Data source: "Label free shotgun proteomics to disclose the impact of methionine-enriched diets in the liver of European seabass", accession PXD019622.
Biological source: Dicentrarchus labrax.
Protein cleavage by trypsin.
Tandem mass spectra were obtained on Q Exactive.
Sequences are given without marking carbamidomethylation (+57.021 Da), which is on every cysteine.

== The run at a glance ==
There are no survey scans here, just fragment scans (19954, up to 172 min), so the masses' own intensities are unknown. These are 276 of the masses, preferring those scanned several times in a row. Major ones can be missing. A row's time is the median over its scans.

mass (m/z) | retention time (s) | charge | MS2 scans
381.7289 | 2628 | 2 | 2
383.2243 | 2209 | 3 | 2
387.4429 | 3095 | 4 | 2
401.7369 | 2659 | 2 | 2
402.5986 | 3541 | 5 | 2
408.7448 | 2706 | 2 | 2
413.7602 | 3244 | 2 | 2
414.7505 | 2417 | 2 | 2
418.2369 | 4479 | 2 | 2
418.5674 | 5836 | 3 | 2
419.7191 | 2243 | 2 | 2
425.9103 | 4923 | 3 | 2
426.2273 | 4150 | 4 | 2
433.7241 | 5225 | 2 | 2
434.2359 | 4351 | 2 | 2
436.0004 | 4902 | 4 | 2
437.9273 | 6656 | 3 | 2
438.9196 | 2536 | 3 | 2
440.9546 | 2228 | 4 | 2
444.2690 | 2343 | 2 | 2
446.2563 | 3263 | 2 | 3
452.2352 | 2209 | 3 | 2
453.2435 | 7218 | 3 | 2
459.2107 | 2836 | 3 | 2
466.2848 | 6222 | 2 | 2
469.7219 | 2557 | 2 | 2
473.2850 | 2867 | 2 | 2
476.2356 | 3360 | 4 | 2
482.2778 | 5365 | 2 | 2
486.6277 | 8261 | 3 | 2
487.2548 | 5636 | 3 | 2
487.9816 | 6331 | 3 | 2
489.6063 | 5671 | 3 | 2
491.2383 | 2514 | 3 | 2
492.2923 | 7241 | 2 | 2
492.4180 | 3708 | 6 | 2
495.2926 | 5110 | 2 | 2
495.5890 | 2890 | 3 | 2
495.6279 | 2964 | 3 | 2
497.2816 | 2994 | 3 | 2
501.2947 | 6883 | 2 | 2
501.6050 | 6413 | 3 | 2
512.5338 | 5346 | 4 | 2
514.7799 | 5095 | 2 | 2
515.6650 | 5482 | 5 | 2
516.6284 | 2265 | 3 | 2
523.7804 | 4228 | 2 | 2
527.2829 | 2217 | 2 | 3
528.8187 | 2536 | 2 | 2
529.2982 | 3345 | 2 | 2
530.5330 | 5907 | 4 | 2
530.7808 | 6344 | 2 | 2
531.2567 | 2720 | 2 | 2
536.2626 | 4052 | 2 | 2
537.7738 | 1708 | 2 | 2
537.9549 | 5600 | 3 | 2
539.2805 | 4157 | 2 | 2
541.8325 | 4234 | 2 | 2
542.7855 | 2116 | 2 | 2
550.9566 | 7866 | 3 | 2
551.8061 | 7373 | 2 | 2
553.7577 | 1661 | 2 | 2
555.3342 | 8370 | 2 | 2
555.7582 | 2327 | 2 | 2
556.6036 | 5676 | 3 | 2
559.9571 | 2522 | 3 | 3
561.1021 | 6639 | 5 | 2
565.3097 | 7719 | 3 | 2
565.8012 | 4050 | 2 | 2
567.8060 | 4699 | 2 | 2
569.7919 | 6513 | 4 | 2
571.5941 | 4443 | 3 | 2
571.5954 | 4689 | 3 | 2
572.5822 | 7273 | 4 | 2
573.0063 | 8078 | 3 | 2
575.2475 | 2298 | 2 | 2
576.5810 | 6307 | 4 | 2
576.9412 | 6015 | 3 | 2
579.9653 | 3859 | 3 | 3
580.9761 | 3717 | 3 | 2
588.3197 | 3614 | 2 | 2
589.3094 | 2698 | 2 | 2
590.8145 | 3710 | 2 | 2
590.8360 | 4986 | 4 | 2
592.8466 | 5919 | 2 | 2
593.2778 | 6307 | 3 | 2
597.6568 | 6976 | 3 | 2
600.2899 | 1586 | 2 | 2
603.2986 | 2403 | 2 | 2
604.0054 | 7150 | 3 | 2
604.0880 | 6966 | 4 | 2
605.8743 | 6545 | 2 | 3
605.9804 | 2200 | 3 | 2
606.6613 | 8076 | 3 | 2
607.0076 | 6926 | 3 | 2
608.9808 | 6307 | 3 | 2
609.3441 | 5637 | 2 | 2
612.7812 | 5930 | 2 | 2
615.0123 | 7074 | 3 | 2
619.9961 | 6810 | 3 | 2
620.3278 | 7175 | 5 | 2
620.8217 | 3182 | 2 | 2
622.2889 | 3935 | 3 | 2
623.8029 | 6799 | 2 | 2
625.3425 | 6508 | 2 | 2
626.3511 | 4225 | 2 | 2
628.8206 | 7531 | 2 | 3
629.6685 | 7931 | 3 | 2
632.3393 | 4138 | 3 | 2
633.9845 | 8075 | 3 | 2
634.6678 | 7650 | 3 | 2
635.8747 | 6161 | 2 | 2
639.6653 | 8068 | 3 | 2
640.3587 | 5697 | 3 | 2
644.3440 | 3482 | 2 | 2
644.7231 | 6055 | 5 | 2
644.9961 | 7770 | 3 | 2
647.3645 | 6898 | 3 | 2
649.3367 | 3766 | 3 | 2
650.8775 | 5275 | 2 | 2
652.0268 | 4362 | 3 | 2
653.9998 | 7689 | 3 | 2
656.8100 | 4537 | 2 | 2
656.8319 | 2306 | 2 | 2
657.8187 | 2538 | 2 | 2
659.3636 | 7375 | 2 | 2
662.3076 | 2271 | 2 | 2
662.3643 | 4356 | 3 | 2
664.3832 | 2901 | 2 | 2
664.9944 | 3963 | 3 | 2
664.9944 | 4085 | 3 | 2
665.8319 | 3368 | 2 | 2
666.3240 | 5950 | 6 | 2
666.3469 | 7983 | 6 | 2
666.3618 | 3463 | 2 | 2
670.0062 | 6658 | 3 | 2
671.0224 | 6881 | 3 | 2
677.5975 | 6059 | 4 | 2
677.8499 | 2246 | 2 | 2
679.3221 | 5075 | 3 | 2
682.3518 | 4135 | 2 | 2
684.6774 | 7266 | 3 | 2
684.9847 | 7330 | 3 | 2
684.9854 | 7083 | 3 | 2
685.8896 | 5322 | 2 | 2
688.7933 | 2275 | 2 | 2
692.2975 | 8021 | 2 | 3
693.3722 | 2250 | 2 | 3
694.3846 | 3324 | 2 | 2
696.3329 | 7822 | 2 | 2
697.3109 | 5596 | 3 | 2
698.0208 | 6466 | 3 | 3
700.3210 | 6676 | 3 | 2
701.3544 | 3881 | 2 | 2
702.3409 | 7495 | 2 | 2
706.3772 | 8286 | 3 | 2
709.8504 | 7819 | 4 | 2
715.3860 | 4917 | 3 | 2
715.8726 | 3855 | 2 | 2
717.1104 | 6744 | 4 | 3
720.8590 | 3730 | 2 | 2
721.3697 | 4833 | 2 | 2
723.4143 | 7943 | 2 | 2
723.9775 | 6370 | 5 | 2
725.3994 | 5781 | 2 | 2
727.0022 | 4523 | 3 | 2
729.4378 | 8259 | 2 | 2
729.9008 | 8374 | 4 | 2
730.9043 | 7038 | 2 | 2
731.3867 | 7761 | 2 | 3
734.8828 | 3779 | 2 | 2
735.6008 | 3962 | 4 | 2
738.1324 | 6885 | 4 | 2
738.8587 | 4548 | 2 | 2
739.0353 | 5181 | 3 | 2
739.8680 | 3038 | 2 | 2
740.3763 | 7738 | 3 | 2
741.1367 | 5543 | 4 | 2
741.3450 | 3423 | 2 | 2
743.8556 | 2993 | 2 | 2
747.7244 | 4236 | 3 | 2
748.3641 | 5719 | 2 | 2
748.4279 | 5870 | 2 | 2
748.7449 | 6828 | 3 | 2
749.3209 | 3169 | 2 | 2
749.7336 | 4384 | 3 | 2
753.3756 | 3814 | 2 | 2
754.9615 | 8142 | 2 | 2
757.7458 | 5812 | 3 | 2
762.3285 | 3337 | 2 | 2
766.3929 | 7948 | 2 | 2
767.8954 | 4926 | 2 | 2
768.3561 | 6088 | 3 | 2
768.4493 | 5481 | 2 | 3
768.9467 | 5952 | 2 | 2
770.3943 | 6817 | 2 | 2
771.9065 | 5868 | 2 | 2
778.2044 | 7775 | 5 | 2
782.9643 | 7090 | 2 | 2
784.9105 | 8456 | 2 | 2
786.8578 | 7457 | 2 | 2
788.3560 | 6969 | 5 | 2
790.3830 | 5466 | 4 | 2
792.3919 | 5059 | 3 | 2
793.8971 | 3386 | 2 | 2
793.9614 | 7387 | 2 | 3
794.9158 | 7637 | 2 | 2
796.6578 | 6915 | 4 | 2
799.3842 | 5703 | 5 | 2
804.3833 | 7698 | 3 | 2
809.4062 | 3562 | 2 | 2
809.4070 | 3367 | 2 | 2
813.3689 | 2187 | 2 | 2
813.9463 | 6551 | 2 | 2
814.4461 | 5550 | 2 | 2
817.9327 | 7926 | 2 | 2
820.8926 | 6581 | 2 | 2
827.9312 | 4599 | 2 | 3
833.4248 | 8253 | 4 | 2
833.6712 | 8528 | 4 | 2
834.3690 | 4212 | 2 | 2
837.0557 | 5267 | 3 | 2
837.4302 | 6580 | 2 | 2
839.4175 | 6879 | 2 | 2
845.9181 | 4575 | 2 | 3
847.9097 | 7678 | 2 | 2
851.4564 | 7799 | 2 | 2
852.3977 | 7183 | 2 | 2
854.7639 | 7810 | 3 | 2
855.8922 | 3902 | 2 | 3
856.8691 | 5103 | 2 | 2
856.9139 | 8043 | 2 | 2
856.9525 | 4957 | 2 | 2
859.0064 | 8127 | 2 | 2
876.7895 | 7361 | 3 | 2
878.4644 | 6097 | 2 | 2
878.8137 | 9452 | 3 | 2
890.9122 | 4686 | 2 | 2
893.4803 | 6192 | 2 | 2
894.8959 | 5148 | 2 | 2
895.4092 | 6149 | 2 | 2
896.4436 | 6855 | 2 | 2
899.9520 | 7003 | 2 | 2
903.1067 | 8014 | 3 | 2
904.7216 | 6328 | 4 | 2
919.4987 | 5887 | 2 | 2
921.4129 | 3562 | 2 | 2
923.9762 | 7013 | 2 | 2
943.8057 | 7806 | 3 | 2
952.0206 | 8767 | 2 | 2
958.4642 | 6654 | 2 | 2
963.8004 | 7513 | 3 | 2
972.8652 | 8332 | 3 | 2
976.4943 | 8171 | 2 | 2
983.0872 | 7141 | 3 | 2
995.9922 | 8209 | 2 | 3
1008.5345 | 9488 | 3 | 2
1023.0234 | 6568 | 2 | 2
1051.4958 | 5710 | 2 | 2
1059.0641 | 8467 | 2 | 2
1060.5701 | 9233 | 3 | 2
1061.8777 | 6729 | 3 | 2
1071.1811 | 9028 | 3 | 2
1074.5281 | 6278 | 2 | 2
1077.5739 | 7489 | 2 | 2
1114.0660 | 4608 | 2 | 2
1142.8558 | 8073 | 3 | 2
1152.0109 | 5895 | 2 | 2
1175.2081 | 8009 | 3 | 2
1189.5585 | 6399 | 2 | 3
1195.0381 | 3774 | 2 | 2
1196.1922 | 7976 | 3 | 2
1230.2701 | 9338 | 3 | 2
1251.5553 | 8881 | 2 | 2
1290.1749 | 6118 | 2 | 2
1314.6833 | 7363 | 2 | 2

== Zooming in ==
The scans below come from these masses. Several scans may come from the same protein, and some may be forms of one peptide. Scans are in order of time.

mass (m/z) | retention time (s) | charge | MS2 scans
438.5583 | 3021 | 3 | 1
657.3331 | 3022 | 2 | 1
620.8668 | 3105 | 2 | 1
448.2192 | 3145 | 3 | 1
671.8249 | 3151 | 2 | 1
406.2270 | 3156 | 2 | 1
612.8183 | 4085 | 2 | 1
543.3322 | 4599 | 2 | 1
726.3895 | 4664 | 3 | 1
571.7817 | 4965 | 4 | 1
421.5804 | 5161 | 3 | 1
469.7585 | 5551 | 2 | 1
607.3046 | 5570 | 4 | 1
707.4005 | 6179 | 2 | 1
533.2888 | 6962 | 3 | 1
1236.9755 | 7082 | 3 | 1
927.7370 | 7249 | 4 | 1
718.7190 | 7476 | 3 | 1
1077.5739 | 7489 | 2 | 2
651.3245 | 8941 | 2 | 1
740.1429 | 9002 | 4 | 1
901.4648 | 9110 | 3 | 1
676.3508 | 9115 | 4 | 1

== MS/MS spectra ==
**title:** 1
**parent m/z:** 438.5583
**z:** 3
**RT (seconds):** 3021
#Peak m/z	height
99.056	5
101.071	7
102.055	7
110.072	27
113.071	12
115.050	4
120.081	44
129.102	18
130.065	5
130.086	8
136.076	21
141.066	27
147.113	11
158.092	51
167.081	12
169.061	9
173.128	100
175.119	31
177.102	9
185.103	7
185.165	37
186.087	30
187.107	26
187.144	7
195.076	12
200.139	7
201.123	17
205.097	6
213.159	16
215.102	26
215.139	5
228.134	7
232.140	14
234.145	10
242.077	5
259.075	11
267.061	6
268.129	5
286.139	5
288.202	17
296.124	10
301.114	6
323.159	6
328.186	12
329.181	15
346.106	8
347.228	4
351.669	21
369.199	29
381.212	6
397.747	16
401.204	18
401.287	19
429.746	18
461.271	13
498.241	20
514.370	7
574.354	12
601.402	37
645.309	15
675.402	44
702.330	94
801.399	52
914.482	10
Peaks accounted for: 702.330 is y(6), 801.399 is y(7), 158.092 is a(2), 120.081 is imm. F, 185.165 is int. VI-28, 175.119 is y(1), 186.087 is b(2), 369.199 is y(3), 110.072 is imm. H, 187.107 is int. DV-28, 215.102 is int. DV, 351.669 is y(6)^2, 498.241 is y(4), 401.204 is y(7)^2, 213.159 is int. VI, 645.309 is y(5), 232.140 is y(2), 328.186 is int. DVI, 914.482 is y(8), 177.102 is int. GF-28, 169.061 is b(2)-17, 102.055 is imm. E, 185.103 is y(3)^2, 323.159 is y(5)^2, 205.097 is int. GF, 301.114 is b(3), 286.139 is int. ADV
Plausible peptides: {"NADVIVGFEHGR": "99%"}

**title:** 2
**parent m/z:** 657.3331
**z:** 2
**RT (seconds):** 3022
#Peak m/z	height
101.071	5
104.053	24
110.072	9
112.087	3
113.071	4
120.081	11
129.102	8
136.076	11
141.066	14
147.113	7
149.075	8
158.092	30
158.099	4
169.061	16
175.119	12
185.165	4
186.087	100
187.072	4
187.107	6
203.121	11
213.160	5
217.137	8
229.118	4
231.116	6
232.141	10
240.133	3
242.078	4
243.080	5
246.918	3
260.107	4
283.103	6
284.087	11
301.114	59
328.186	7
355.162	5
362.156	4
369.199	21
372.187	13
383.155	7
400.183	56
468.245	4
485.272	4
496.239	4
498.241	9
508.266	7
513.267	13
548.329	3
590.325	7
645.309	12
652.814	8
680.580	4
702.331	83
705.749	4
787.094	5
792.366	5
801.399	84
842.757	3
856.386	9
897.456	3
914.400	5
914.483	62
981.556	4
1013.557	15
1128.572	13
Same neutral mass as scan 1, in a different charge state and at about the same time. Recurring here: that scan's y(1), y(2), y(3), y(4), y(5), y(6), y(7) and y(8).
Peaks accounted for: 186.087 is b(2), 801.399 is y(7), 702.331 is y(6), 914.483 is y(8), 301.114 is b(3), 400.183 is b(4), 158.092 is a(2), 369.199 is y(3), 169.061 is b(2)-17, 1013.557 is y(9), 513.267 is b(5), 372.187 is a(4), 1128.572 is y(10), 175.119 is y(1), 645.309 is y(5), 120.081 is imm. F, 284.087 is b(3)-17, 232.141 is y(2), 498.241 is y(4), 110.072 is imm. H, 328.186 is int. DVI, 383.155 is b(4)-17, 283.103 is b(3)-18, 213.160 is int. VI, 496.239 is b(5)-17, 187.072 is int. AD, 185.165 is int. VI-28, 485.272 is a(5), 897.456 is y(8)-17, 112.087 is imm. R-17
Plausible peptides: {"NADVIVGFEHGR": "99%"}

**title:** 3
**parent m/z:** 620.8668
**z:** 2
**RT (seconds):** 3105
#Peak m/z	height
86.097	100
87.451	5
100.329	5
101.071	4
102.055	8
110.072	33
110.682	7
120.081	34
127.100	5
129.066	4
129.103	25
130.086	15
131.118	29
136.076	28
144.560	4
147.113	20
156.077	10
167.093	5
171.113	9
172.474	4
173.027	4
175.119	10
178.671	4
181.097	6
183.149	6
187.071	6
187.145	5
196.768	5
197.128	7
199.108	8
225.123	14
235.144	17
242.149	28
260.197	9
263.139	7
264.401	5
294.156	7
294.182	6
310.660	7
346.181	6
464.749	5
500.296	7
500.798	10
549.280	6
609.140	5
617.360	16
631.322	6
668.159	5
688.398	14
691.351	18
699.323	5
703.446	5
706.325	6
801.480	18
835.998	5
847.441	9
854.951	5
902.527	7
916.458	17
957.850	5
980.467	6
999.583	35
Peaks accounted for: 86.097 is imm. L/I, 999.583 is y(10), 242.149 is b(2), 129.103 is y(1)-18, 147.113 is y(1), 801.480 is y(8), 617.360 is y(6), 130.086 is y(1)-17, 688.398 is y(7), 225.123 is b(2)-17, 260.197 is y(2), 902.527 is y(9), 500.296 is y(10)^2, 101.071 is imm. Q
Plausible peptides: {"LQPTLAGQTALK": "99%"}
Further peaks fit a co-eluting peptide: HVSPAGAAVGVPLTEEEAK (3+), giving 549.280 is b(6), 691.351 is b(8), 706.325 is y(6), 847.441 is b(10), 916.458 is y(8)

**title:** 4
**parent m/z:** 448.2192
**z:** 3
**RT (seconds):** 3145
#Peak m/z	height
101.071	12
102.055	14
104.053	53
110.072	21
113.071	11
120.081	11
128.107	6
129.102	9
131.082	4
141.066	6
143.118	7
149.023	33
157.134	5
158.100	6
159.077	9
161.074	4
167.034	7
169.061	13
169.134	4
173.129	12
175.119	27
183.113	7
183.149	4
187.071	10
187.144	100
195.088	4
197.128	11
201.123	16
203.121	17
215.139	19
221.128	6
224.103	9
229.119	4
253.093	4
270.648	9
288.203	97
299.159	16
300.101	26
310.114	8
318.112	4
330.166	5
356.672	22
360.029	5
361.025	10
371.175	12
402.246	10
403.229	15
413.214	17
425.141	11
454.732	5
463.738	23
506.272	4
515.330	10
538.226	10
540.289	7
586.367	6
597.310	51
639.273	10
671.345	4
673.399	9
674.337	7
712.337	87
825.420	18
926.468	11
Peaks accounted for: 187.144 is int. TL-28, 288.203 is y(2), 712.337 is y(6), 104.053 is imm. M, 597.310 is y(5), 175.119 is y(1), 300.101 is b(3)-18, 463.738 is y(8)^2, 356.672 is y(6)^2, 110.072 is imm. H, 215.139 is int. TL, 825.420 is y(7), 413.214 is y(7)^2, 299.159 is y(5)^2, 201.123 is int. VT, 403.229 is y(3), 102.055 is a(1), 169.061 is b(2)-18, 173.129 is int. VT-28, 926.468 is y(8), 425.141 is int. DGHD, 197.128 is int. TL-18, 187.071 is b(2), 159.077 is a(2), 270.648 is y(4)^2, 310.114 is int. DGH, 540.289 is y(4), 183.113 is int. VT-18, 330.166 is int. TLD, 454.732 is y(8)-18^2, 253.093 is int. HD, 229.119 is int. LD, 195.088 is int. GH, 318.112 is b(3)
Plausible peptides: {"EGMVTLDGHDIR": "99%"}

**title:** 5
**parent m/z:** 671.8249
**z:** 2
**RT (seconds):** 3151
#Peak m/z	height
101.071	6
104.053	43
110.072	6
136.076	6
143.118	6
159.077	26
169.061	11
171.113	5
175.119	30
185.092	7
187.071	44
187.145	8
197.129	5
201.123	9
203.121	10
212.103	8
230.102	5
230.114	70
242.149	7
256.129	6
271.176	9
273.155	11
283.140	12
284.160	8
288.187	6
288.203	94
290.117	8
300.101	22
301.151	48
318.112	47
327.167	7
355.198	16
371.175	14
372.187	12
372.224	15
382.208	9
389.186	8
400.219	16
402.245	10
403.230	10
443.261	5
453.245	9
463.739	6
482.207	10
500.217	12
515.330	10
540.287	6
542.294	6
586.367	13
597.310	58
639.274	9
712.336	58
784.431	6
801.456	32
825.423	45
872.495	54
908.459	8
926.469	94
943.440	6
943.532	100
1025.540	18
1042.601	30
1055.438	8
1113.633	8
Same neutral mass as scan 4, in a different charge state and at about the same time. Shared peaks include that scan's y(2), y(3), y(4), y(5), y(6), y(7), y(8) and y(8)^2.
Peaks accounted for: 288.203 is y(2), 926.469 is y(8), 597.310 is y(5), 712.336 is y(6), 318.112 is b(3), 825.423 is y(7), 187.071 is b(2), 104.053 is imm. M, 175.119 is y(1), 159.077 is a(2), 300.101 is b(3)-18, 1025.540 is y(9), 500.217 is b(5)-18, 169.061 is b(2)-18, 403.230 is y(3), 271.176 is y(2)-17, 201.123 is int. VT, 908.459 is y(8)-18, 389.186 is int. GMVT, 1055.438 is b(10), 290.117 is a(3), 110.072 is imm. H, 463.739 is y(8)^2, 540.287 is y(4)
Plausible peptides: {"EGMVTLDGHDIR": "99%"}

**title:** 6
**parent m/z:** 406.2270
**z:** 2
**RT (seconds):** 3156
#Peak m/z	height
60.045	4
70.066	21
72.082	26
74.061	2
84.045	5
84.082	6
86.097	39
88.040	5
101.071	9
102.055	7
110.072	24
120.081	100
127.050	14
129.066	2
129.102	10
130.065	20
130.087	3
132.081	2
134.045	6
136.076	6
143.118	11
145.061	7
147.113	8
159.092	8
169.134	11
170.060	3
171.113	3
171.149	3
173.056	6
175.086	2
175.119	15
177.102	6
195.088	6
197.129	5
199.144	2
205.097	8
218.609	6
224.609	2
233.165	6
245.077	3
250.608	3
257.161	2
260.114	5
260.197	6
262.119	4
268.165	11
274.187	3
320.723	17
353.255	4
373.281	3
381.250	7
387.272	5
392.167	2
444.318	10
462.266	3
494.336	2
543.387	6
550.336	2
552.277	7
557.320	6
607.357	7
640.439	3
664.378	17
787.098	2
Peaks accounted for: 120.081 is imm. F, 86.097 is imm. L/I, 72.082 is imm. V, 664.378 is y(6), 175.119 is y(1), 205.097 is b(2), 607.357 is y(5), 177.102 is a(2), 136.076 is imm. Y, 387.272 is y(3), 262.119 is b(3), 274.187 is y(2), 257.161 is y(2)-17, 550.336 is y(4)
Plausible peptides: {"FGGYLVR": "99%"}

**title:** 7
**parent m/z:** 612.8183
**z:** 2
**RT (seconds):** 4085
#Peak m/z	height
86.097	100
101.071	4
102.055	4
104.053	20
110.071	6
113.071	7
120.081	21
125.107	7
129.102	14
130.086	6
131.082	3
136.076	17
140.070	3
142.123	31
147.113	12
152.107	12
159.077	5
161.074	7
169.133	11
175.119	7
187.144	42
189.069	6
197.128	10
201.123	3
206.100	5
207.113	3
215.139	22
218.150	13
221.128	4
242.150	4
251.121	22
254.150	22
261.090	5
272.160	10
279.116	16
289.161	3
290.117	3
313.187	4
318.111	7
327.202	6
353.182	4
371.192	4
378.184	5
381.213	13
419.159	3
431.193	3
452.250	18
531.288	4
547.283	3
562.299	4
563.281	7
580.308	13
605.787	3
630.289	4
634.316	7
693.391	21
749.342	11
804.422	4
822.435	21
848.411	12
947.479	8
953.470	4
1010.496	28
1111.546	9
Peaks accounted for: 86.097 is imm. L/I, 187.144 is a(2), 1010.496 is y(9), 215.139 is b(2), 254.150 is b(3)-18, 693.391 is y(6), 822.435 is y(7), 104.053 is imm. M, 452.250 is y(4), 136.076 is imm. Y, 129.102 is y(1)-18, 580.308 is y(5), 381.213 is y(3), 218.150 is y(2), 147.113 is y(1), 272.160 is b(3), 197.128 is b(2)-18, 1111.546 is y(10), 318.111 is int. GME, 563.281 is y(5)-17, 161.074 is int. GM-28, 189.069 is int. GM, 130.086 is y(1)-17, 261.090 is int. ME, 159.077 is int. TG, 371.192 is int. ELQ, 353.182 is int. ELQ-18, 953.470 is y(8), 101.071 is imm. Q, 313.187 is int. LQA, 102.055 is imm. E, 242.150 is int. LQ, 804.422 is y(7)-18, 201.123 is y(2)-17, 419.159 is int. TGME, 431.193 is int. GMEL, 290.117 is int. TGM, 131.082 is int. TG-28
Plausible peptides: {"LTGMELQAYAK": "99%"}

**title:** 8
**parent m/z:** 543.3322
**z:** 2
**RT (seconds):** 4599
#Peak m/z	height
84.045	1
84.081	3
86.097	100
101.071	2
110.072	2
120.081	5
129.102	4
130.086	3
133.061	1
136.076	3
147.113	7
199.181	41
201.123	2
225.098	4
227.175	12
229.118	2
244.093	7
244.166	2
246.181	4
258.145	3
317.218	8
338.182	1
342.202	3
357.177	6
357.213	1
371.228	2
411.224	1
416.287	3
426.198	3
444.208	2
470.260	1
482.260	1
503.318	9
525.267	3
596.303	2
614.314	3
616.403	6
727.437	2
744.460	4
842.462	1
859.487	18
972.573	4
Peaks accounted for: 86.097 is imm. L/I, 199.181 is a(2), 859.487 is y(8), 227.175 is b(2), 503.318 is y(5), 317.218 is y(3), 244.093 is int. DQ, 147.113 is y(1), 616.403 is y(6), 357.177 is int. LDQ, 744.460 is y(7), 972.573 is y(9), 129.102 is y(1)-18, 246.181 is y(2), 84.081 is imm. K-17, 416.287 is y(4), 130.086 is y(1)-17, 342.202 is b(3), 258.145 is int. SVA, 727.437 is y(7)-17, 101.071 is imm. Q, 444.208 is int. DQLS, 201.123 is int. LS, 229.118 is int. LD, 371.228 is int. LSVA, 842.462 is y(8)-17, 357.213 is int. SVAV, 84.045 is imm. Q-17, 470.260 is b(4)
Plausible peptides: {"ILDQLSVAVK": "99%"}

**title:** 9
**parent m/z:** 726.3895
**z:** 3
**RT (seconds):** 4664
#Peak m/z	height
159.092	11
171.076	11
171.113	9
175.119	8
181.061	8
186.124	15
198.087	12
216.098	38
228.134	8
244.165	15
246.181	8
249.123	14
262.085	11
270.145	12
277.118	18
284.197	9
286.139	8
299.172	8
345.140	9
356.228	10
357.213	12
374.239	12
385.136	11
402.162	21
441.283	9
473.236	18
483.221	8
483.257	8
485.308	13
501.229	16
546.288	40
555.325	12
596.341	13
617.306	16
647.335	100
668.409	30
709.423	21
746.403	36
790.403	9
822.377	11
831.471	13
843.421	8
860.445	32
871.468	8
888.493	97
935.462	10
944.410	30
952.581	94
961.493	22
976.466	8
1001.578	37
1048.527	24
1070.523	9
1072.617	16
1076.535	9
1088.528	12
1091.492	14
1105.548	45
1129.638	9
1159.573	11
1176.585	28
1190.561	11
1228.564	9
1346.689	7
Peaks accounted for: 647.335 is y(6), 888.493 is b(9), 1105.548 is y(11), 546.288 is y(5), 216.098 is int. TN, 1001.578 is b(10), 746.403 is y(7), 860.445 is y(8), 668.409 is b(7), 1176.585 is y(12), 1048.527 is y(10), 961.493 is y(9), 402.162 is int. TGDQ, 1072.617 is b(11), 831.471 is b(8), 555.325 is b(6), 357.213 is y(3)-17, 374.239 is y(3), 1088.528 is y(11)-17, 198.087 is int. TN-18, 356.228 is y(3)-18, 441.283 is b(5), 171.113 is int. GI, 1129.638 is b(12), 246.181 is y(2), 228.134 is int. NL, 843.421 is y(8)-17, 871.468 is b(9)-17, 299.172 is int. IAN, 1346.689 is y(14)
Plausible peptides: {"KAGIANLYGIAGSTNVTGDQVK": "99%"}

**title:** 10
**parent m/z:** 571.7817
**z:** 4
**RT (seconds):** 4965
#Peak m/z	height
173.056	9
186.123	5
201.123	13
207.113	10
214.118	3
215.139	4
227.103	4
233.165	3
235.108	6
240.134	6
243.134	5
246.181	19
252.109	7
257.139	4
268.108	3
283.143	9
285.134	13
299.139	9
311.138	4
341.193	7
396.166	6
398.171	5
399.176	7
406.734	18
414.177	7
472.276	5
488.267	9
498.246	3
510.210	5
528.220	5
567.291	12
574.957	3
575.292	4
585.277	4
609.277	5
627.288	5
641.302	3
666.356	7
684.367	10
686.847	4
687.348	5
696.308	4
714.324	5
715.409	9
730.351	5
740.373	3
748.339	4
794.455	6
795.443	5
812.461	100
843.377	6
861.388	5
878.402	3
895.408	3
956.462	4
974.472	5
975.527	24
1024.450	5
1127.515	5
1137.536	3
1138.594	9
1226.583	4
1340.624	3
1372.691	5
Peaks accounted for: 812.461 is y(7), 975.527 is y(8), 246.181 is y(2), 406.734 is y(7)^2, 285.134 is int. FH, 567.291 is int. PSRPE, 207.113 is int. SF-28, 173.056 is b(2), 715.409 is y(6), 1138.594 is y(9), 488.267 is y(8)^2, 283.143 is int. FY-28, 414.177 is int. EFH, 666.356 is int. PSRPEV, 341.193 is int. PSR, 252.109 is int. HN, 399.176 is int. FHN, 794.455 is y(7)-18, 235.108 is int. SF, 396.166 is int. EFH-18, 795.443 is y(7)-17, 243.134 is int. IE, 528.220 is int. EFHN, 472.276 is y(4), 1372.691 is y(11), 186.123 is int. NV-28, 687.348 is y(11)^2 iso1, 398.171 is b(7)-18^2, 311.138 is int. FY, 215.139 is int. IE-28, 575.292 is y(14)^3 iso1, 686.847 is y(11)^2, 257.139 is int. FH-28, 227.103 is int. PE, 498.246 is int. FHNV, 214.118 is int. NV, 574.957 is y(14)^3
Plausible peptides: {"GDIEFHNVSFYYPSRPEVK": "99%"}

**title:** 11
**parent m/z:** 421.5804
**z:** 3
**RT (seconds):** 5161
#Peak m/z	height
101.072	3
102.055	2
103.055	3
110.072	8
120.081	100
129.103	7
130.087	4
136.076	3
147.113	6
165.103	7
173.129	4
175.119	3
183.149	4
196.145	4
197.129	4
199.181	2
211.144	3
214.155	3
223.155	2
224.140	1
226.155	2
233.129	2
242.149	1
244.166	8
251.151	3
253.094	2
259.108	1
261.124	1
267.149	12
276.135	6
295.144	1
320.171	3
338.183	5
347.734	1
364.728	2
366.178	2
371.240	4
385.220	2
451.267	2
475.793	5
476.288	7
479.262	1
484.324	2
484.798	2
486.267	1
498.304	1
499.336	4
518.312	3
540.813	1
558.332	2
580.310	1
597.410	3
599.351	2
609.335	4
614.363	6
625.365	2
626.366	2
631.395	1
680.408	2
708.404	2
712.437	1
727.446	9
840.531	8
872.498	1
Peaks accounted for: 120.081 is imm. F, 267.149 is a(2), 727.446 is y(6), 244.166 is y(2), 840.531 is y(7), 129.103 is y(1)-18, 476.288 is y(8)-17^2, 614.363 is y(5), 276.135 is int. FQ, 147.113 is y(1), 475.793 is y(8)-18^2, 499.336 is y(4), 130.087 is y(1)-17, 197.129 is int. VP, 101.072 is imm. Q, 214.155 is int. QL-28, 558.332 is y(9)^2, 226.155 is y(2)-18, 484.798 is y(8)^2, 385.220 is int. LDR, 498.304 is int. LLDR, 295.144 is b(2), 242.149 is int. QL
Plausible peptides: {"FFQLLDRVPK": "99%"}

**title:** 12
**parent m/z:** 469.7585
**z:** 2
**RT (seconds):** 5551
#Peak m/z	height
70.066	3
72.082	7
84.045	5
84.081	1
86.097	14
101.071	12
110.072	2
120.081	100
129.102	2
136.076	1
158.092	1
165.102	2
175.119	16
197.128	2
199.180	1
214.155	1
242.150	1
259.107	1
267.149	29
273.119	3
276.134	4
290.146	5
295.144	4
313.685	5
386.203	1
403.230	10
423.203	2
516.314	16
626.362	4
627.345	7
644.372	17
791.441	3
Against scan 11, the neutral mass is about 324.22 Da lighter. Recurring here: that scan's b(2). Shifted by that mass: scan 11's y(4) to 175.119 (y(1) here), y(5) to 290.146 (y(2) here), y(6) to 403.230 (y(3) here), y(7) to 516.314 (y(4) here).
Peaks accounted for: 120.081 is imm. F, 267.149 is a(2), 644.372 is y(5), 175.119 is y(1), 516.314 is y(4), 86.097 is imm. L/I, 101.071 is imm. Q, 403.230 is y(3), 627.345 is y(5)-17, 84.045 is imm. Q-17, 290.146 is y(2), 313.685 is y(5)-18^2, 295.144 is b(2), 626.362 is y(5)-18, 276.134 is int. FQ, 273.119 is y(2)-17, 791.441 is y(6), 423.203 is b(3), 242.150 is int. QL, 386.203 is y(3)-17, 214.155 is int. QL-28, 158.092 is y(1)-17
Plausible peptides: {"FFQLLDR": "99%"}

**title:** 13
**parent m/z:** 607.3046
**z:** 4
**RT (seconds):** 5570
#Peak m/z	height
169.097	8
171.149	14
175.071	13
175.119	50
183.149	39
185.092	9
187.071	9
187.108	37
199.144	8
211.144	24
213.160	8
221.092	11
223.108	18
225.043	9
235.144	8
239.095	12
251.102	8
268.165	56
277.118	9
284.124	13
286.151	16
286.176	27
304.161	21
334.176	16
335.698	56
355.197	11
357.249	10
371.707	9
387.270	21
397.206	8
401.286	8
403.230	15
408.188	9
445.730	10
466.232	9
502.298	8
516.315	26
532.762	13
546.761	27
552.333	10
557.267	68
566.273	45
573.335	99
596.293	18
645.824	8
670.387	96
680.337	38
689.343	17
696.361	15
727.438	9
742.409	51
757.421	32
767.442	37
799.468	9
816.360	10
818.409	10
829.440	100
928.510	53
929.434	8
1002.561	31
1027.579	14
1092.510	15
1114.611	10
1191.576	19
Peaks accounted for: 573.335 is y(5), 670.387 is y(6), 557.267 is b(14)^3, 335.698 is y(6)^2, 268.165 is int. VVS-18, 175.119 is y(1), 183.149 is int. PL-28, 680.337 is b(12)-18^2, 187.108 is int. VS, 757.421 is y(7), 546.761 is b(9)^2, 286.176 is int. VVS, 516.315 is y(4), 211.144 is int. PL, 387.270 is y(3), 1191.576 is b(10), 223.108 is int. SY-28, 596.293 is b(10)^2, 689.343 is b(12)^2, 1092.510 is b(9), 171.149 is int. VV-28, 284.124 is int. PGE, 175.071 is a(2), 816.360 is b(7), 187.071 is int. GE, 185.092 is int. SP, 397.206 is int. PGEI, 199.144 is int. VV, 213.160 is int. IV, 251.102 is int. SY, 169.097 is int. VS-18, 645.824 is b(11)^2
Plausible peptides: {"DSPLEHHLYVVSYESPGEIVR": "99%"}

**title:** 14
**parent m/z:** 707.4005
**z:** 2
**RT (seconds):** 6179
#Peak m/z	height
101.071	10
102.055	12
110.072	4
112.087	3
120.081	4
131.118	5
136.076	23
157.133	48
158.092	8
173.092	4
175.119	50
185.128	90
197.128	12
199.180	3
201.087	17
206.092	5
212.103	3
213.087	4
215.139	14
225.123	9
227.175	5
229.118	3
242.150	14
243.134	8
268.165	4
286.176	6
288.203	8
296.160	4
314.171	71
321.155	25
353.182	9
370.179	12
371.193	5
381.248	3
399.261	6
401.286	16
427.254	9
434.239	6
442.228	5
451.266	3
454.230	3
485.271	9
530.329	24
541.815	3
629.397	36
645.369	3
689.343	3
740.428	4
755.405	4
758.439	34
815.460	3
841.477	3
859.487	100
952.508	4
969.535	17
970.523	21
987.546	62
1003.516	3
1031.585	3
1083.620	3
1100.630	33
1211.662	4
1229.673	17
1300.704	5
Peaks accounted for: 859.487 is y(7), 185.128 is b(2), 314.171 is b(3), 987.546 is y(8), 175.119 is y(1), 157.133 is a(2), 629.397 is y(5), 758.439 is y(6), 1100.630 is y(9), 530.329 is y(4), 970.523 is y(8)-17, 969.535 is y(8)-18, 201.087 is int. AE, 1229.673 is y(10), 401.286 is y(3), 215.139 is int. EL-28, 242.150 is int. LQ, 102.055 is imm. E, 101.071 is imm. Q, 485.271 is y(8)-18^2, 225.123 is int. EL-18, 427.254 is b(4), 353.182 is int. ELQ-18, 243.134 is int. EL, 288.203 is y(2), 158.092 is y(1)-17, 399.261 is a(4), 286.176 is a(3), 227.175 is int. LL, 371.193 is int. ELQ, 442.228 is int. AELQ, 1300.704 is y(11), 173.092 is int. AE-28, 1211.662 is y(10)-18, 740.428 is y(6)-18, 296.160 is b(3)-18, 112.087 is imm. R-17, 199.180 is int. LL-28, 841.477 is y(7)-18, 229.118 is int. EV, 541.815 is y(9)-18^2
Plausible peptides: {"LAELQTEVELLR": "99%"}

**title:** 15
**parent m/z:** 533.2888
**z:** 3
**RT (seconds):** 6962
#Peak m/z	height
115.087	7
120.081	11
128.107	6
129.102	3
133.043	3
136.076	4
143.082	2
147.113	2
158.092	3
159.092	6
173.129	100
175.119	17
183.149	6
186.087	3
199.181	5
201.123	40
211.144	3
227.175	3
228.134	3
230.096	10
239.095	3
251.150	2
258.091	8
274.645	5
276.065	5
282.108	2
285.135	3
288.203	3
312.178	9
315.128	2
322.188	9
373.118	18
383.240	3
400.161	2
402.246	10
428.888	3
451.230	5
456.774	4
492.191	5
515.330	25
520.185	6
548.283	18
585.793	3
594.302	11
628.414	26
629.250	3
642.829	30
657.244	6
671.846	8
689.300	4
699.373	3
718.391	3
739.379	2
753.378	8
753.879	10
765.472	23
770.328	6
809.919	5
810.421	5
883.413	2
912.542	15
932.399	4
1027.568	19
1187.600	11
Peaks accounted for: 173.129 is a(2), 201.123 is b(2), 642.829 is y(10)^2, 628.414 is y(5), 515.330 is y(4), 765.472 is y(6), 1027.568 is y(8), 373.118 is int. PCD, 175.119 is y(1), 912.542 is y(7), 1187.600 is y(9), 594.302 is y(9)^2, 120.081 is imm. F, 230.096 is int. PC-28, 402.246 is y(3), 258.091 is int. PC, 183.149 is int. LP-28, 520.185 is int. PCDF, 657.244 is int. PCDFH, 770.328 is int. PCDFHL, 276.065 is int. CD, 199.181 is int. IL-28, 456.774 is y(7)^2, 285.135 is int. FH, 288.203 is y(2), 383.240 is y(6)^2, 428.888 is y(10)^3, 227.175 is int. IL, 699.373 is y(11)^2, 158.092 is y(1)-17, 133.043 is imm. C(cam), 228.134 is int. LN, 585.793 is y(9)-17^2, 211.144 is int. LP, 251.150 is int. HL, 400.161 is int. DFH
Plausible peptides: {"SILPCDFHLLNLR": "99%"}

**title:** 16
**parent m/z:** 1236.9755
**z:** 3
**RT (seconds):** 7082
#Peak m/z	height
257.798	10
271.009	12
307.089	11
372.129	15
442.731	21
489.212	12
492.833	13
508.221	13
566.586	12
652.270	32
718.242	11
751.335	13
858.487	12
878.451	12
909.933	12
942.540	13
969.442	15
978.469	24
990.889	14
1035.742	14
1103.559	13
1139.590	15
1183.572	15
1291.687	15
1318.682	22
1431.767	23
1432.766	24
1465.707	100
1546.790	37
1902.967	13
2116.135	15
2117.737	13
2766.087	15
Peaks accounted for: 1465.707 is y(15), 1546.790 is b(13), 652.270 is y(7), 1432.766 is b(12) iso1, 978.469 is b(8), 1431.767 is b(12), 1318.682 is b(11), 1183.572 is y(12), 969.442 is y(10), 1139.590 is y(23)^2, 2116.135 is b(19), 508.221 is y(5), 751.335 is y(8)
Plausible peptides: {"FTYPTRPDIQVLN[Deamidated]GLNVSVKPGQTLAFVGSSGCGK": "85%"}

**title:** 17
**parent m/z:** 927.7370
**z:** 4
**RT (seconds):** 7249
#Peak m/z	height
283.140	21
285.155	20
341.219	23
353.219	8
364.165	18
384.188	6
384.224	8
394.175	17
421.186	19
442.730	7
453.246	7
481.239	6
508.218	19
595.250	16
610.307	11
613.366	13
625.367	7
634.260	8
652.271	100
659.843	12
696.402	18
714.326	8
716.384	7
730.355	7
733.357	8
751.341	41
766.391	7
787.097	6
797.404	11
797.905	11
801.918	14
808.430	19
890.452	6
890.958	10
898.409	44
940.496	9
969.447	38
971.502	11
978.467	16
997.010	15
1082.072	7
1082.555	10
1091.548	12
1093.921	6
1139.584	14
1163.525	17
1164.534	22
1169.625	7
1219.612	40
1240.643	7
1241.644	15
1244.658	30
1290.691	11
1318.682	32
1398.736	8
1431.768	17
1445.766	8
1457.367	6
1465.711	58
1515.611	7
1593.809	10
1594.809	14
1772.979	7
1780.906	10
Relative to scan 16, this peptide measures about 0.99 Da lighter. Shared peaks include scan 16's b(8), b(11), b(12), y(5), y(7), y(8), y(10) and y(15).
Peaks accounted for: 652.271 is y(7), 1465.711 is y(15), 898.409 is y(9), 751.341 is y(8), 1219.612 is b(10), 969.447 is y(10), 1318.682 is b(11), 341.219 is int. IQV, 283.140 is int. PGQ, 285.155 is int. LNG, 421.186 is y(4), 508.218 is y(5), 364.165 is y(3), 1431.768 is b(12), 394.175 is b(3)-18, 978.467 is b(8), 595.250 is y(6), 997.010 is y(20)^2, 1594.809 is y(16) iso1, 801.918 is b(14)^2, 659.843 is b(11)^2, 1091.548 is b(9), 797.905 is y(16)^2 iso1, 610.307 is b(10)^2, 1290.691 is a(11), 797.404 is y(16)^2, 1593.809 is y(16), 890.958 is y(18)^2 iso1, 634.260 is y(7)-18, 733.357 is y(15)^2, 384.224 is int. VLNG, 766.391 is b(6), 1082.072 is y(22)^2, 716.384 is b(12)^2, 384.188 is a(3), 890.452 is y(18)^2
Plausible peptides: {"FTYPTRPDIQVLNGLNVSVKPGQTLAFVGSSGCGK": "99%"}

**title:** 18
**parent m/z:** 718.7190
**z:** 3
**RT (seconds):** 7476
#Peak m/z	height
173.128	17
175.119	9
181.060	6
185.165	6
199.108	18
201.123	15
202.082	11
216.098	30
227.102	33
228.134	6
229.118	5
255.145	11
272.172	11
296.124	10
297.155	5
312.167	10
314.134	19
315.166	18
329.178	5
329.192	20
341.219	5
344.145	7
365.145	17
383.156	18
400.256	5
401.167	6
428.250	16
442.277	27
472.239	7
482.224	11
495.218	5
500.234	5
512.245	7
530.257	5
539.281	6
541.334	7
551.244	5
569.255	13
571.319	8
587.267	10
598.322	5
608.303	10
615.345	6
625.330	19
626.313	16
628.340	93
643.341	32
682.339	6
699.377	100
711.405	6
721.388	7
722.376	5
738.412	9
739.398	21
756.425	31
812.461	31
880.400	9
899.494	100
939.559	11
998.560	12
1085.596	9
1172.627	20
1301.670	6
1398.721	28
Peaks accounted for: 899.494 is y(9), 699.377 is y(7), 628.340 is y(6), 227.102 is int. PE, 643.341 is b(6), 812.461 is y(8), 756.425 is b(7), 216.098 is b(2), 1398.721 is y(14), 442.277 is y(4), 739.398 is b(7)-17, 1172.627 is y(12), 329.192 is y(3), 625.330 is b(6)-18, 314.134 is int. PES, 315.166 is int. LSN, 199.108 is int. PE-28, 173.128 is int. LS-28, 626.313 is b(6)-17, 428.250 is int. LSNL, 201.123 is int. LS, 998.560 is y(10), 255.145 is y(2)-17, 272.172 is y(2), 202.082 is int. SN, 587.267 is int. PESSVS, 312.167 is y(3)-17, 296.124 is int. PES-18, 738.412 is b(7)-18, 1085.596 is y(11), 175.119 is y(1), 571.319 is y(5), 512.245 is b(5)-18, 228.134 is int. NL, 615.345 is a(6), 401.167 is int. PESS, 1301.670 is y(13), 329.178 is b(3), 341.219 is int. NLI, 500.234 is int. PESSV, 297.155 is int. LSN-18, 530.257 is b(5)
Plausible peptides: {"SQLSNLIPESSVSIAGELGPR": "99%"}

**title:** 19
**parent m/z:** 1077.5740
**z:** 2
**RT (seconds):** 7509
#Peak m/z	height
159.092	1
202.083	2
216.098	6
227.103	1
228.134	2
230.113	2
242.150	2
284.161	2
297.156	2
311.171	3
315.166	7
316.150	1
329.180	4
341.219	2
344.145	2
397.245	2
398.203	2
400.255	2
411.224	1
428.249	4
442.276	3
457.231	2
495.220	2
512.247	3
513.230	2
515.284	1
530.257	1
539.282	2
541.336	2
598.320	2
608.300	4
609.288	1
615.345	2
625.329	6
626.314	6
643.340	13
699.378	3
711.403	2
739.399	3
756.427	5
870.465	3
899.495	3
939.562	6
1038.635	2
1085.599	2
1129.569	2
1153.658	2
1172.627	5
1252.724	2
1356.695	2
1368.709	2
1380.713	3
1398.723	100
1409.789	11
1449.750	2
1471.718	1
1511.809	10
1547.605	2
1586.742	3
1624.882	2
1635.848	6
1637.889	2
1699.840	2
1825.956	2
Same neutral mass as scan 18, at another charge. Shared peaks include scan 18's b(6), b(7), y(4), y(7), y(9), y(11), y(12) and y(14).
Peaks accounted for: 1398.723 is y(14), 643.340 is b(6), 1511.809 is y(15), 315.166 is int. LSN, 216.098 is b(2), 626.314 is b(6)-17, 625.329 is b(6)-18, 756.427 is b(7), 1172.627 is y(12), 329.180 is b(3), 428.249 is int. LSNL, 739.399 is b(7)-17, 699.378 is y(7), 899.495 is y(9), 1380.713 is y(14)-18, 512.247 is b(5)-18, 311.171 is b(3)-18, 442.276 is y(4), 228.134 is int. NL, 1825.956 is b(18), 1624.882 is y(16), 513.230 is b(5)-17, 202.083 is int. SN, 242.150 is int. QL, 1085.599 is y(11), 341.219 is int. NLI, 615.345 is a(6), 398.203 is b(4)-18, 297.156 is int. LSN-18, 530.257 is b(5), 227.103 is int. PE
Plausible peptides: {"SQLSNLIPESSVSIAGELGPR": "99%"}

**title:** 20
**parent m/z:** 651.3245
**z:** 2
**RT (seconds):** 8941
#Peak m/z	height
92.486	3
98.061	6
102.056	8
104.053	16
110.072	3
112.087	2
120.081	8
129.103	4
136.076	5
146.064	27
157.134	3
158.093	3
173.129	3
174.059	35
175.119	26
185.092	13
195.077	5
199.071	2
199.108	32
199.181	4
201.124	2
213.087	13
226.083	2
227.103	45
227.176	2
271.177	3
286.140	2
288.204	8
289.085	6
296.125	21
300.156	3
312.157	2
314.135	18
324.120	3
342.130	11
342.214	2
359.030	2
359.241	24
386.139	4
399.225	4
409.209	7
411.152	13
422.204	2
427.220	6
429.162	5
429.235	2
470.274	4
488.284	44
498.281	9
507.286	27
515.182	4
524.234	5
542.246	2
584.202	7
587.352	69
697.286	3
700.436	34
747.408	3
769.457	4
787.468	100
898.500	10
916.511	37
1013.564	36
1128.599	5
Peaks accounted for: 787.468 is y(7), 587.352 is y(5), 227.103 is int. PE, 488.284 is y(4), 916.511 is y(8), 1013.564 is y(9), 174.059 is b(1), 700.436 is y(6), 199.108 is int. PE-28, 507.286 is y(9)^2, 146.064 is a(1), 175.119 is y(1), 359.241 is y(3), 296.125 is int. PES-18, 314.135 is int. PES, 104.053 is imm. M, 213.087 is int. DP, 185.092 is int. DP-28, 342.130 is int. DPE, 898.500 is y(8)-18, 498.281 is y(9)-18^2, 288.204 is y(2), 102.056 is imm. E, 584.202 is b(5)-18, 289.085 is b(2), 427.220 is int. PESL, 429.162 is int. DPES, 1128.599 is y(10), 470.274 is y(4)-18, 386.139 is b(3), 769.457 is y(7)-18, 515.182 is b(4), 697.286 is b(6)-18, 271.177 is y(2)-17, 300.156 is int. VEA, 324.120 is int. DPE-18, 173.129 is int. SL-28, 158.093 is y(1)-17, 201.124 is int. SL, 112.087 is imm. R-17, 429.235 is int. ESLV, 342.214 is y(3)-17
Plausible peptides: {"[Acetyl]-MDPESLVEALR": "99%"}

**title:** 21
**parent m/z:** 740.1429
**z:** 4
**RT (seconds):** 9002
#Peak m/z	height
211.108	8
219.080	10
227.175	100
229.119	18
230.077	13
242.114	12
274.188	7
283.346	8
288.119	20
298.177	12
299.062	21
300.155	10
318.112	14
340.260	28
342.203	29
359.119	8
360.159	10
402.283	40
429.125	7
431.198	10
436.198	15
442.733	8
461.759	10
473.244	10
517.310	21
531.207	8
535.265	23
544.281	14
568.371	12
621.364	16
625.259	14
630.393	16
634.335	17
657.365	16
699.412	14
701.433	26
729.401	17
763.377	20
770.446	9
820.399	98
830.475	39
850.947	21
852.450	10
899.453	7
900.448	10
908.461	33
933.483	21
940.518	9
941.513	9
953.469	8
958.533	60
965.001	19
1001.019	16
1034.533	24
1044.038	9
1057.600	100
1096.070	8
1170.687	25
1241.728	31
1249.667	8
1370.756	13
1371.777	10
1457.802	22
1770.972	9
Peaks accounted for: 227.175 is b(2), 1057.600 is y(9), 958.533 is b(9), 402.283 is y(3), 830.475 is y(7), 908.461 is y(16)^2, 1241.728 is y(11), 342.203 is int. LLD, 340.260 is b(3), 701.433 is y(6), 1170.687 is y(10), 1457.802 is y(13), 850.947 is y(15)^2, 517.310 is y(4), 288.119 is int. SEA, 965.001 is y(17)^2, 229.119 is int. LD, 729.401 is y(13)^2, 630.393 is y(5), 621.364 is y(11)^2, 699.412 is b(6), 318.112 is int. DMA, 230.077 is int. DN, 1370.756 is y(12), 568.371 is b(5), 360.159 is int. LDM, 300.155 is int. ALD, 473.244 is int. LLDM, 431.198 is int. LDMA, 941.513 is y(8)-17, 770.446 is b(7), 1044.038 is y(19)^2, 940.518 is b(9)-18, 359.119 is int. DNE, 274.188 is y(2), 899.453 is y(16)-18^2
Plausible peptides: {"ILLLDMATSALDNESEAIVQEALDKVR": "99%"}

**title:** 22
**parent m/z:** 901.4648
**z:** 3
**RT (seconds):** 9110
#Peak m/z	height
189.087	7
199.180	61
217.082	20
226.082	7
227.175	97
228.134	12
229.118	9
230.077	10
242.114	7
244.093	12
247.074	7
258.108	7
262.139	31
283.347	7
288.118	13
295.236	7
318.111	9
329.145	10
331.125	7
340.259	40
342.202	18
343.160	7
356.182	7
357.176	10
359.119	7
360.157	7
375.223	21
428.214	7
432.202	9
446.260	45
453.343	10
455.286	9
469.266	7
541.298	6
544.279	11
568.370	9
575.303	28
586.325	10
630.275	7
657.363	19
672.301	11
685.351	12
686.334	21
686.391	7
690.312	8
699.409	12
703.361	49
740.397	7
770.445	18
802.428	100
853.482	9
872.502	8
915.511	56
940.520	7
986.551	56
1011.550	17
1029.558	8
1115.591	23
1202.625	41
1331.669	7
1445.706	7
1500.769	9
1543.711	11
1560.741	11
Compared with scan 21, this peptide measures about 255.17 Da lighter. The peaks in common include that scan's b(2), b(3), b(5), b(6) and b(7). Moved by the same mass: that scan's y(4) to 262.139 (y(2) here), y(5) to 375.223 (y(3) here), y(6) to 446.260 (y(4) here), y(7) to 575.303 (y(5) here), y(9) to 802.428 (y(7) here).
Peaks accounted for: 802.428 is y(7), 227.175 is b(2), 199.180 is a(2), 986.551 is y(9), 915.511 is y(8), 703.361 is y(6), 446.260 is y(4), 1202.625 is y(11), 340.259 is b(3), 262.139 is y(2), 575.303 is y(5), 1115.591 is y(10), 375.223 is y(3), 686.334 is y(6)-17, 217.082 is int. ES, 342.202 is int. LLD, 770.445 is b(7), 1011.550 is b(10)-18, 288.118 is int. SEA, 228.134 is int. VQ, 685.351 is y(6)-18, 244.093 is int. NE, 699.409 is b(6), 1560.741 is y(14), 1543.711 is y(14)-17, 329.145 is int. QEA, 357.176 is int. VQE, 230.077 is int. DN, 453.343 is b(4), 229.118 is int. LD, 853.482 is b(8)-18, 455.286 is int. LLLD, 1500.769 is b(14), 568.370 is b(5), 318.111 is int. DMA, 1029.558 is b(10), 428.214 is int. VQEA, 247.074 is int. DM, 1331.669 is y(12), 359.119 is int. DNE, 343.160 is int. LDN, 189.087 is int. TS, 226.082 is int. NE-18, 360.157 is int. LDM, 940.520 is b(9)-18, 331.125 is int. NES, 258.108 is int. QE, 1445.706 is y(13)
Plausible peptides: {"ILLLDMATSALDNESEAIVQEALDK": "99%"}

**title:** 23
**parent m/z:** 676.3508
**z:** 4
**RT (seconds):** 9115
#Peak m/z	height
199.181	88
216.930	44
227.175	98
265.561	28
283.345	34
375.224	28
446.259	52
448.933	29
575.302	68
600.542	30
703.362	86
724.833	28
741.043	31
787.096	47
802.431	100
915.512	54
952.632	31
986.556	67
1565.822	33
The same neutral mass as scan 22, in a different charge state and at about the same time. Shared peaks include that scan's b(2), y(3), y(4), y(5), y(6), y(7), y(8) and y(9).
Peaks accounted for: 802.431 is y(7), 227.175 is b(2), 199.181 is a(2), 703.362 is y(6), 575.302 is y(5), 986.556 is y(9), 915.512 is y(8), 446.259 is y(4), 375.224 is y(3)
Plausible peptides: {"ILLLDMATSALDNESEAIVQEALDK": "90%"}

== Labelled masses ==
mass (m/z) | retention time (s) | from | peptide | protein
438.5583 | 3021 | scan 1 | NADVIVGFEHGR | Bile salt export pump (A0A8C4HBF1)
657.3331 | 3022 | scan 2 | NADVIVGFEHGR | Bile salt export pump (A0A8C4HBF1)
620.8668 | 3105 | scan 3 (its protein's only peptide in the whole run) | LQPTLAGQTALK | mms19 (rests on one peptide)
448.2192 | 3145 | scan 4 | EGMVTLDGHDIR | Bile salt export pump (A0A8C4HBF1)
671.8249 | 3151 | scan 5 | EGMVTLDGHDIR | Bile salt export pump (A0A8C4HBF1)
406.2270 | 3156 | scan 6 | FGGYLVR | Bile salt export pump (A0A8C4HBF1)
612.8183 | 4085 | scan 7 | LTGMELQAYAK | Bile salt export pump (A0A8C4HBF1)
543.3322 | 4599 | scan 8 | ILDQLSVAVK | Bile salt export pump (A0A8C4HBF1)
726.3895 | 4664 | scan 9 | KAGIANLYGIAGSTNVTGDQVK | fbp1b
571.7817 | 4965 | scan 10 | GDIEFHNVSFYYPSRPEVK | Bile salt export pump (A0A8C4HBF1)
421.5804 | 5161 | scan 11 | FFQLLDRVPK | Bile salt export pump (A0A8C4HBF1)
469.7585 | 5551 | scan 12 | FFQLLDR | Bile salt export pump (A0A8C4HBF1)
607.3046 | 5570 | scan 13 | DSPLEHHLYVVSYESPGEIVR | dipeptidyl-peptidase IV (A0A8C4NW34)
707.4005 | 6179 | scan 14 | LAELQTEVELLR | Zgc:85777 (A0A8P4FYT5)
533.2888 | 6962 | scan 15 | SILPCDFHLLNLR | man2a2
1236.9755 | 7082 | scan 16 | FTYPTRPDIQVLN[Deamidated]GLNVSVKPGQTLAFVGSSGCGK | Bile salt export pump (A0A8C4HBF1)
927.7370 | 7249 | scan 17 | FTYPTRPDIQVLNGLNVSVKPGQTLAFVGSSGCGK | Bile salt export pump (A0A8C4HBF1)
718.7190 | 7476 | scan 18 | SQLSNLIPESSVSIAGELGPR | Bile salt export pump (A0A8C4HBF1)
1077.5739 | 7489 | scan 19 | SQLSNLIPESSVSIAGELGPR | Bile salt export pump (A0A8C4HBF1)
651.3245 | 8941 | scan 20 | [Acetyl]-MDPESLVEALR | ipo7
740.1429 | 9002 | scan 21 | ILLLDMATSALDNESEAIVQEALDKVR | Bile salt export pump (A0A8C4HBF1)
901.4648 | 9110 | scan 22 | ILLLDMATSALDNESEAIVQEALDK | Bile salt export pump (A0A8C4HBF1)
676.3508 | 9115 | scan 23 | ILLLDMATSALDNESEAIVQEALDK | Bile salt export pump (A0A8C4HBF1)

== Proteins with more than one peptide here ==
- Scans 1, 2, 4, 5, 6, 7, 8, 10, 11, 12, 16, 17, 18, 19, 21, 22 and 23: 12 peptides of Bile salt export pump (LOC127378842, A0A8C4HBF1). These scans cover residues 299-309, 451-479, 509-520, 612-638, 655-666, 736-756, 1045-1051, 1094-1103 and 1128-1162 of its 1364 residues.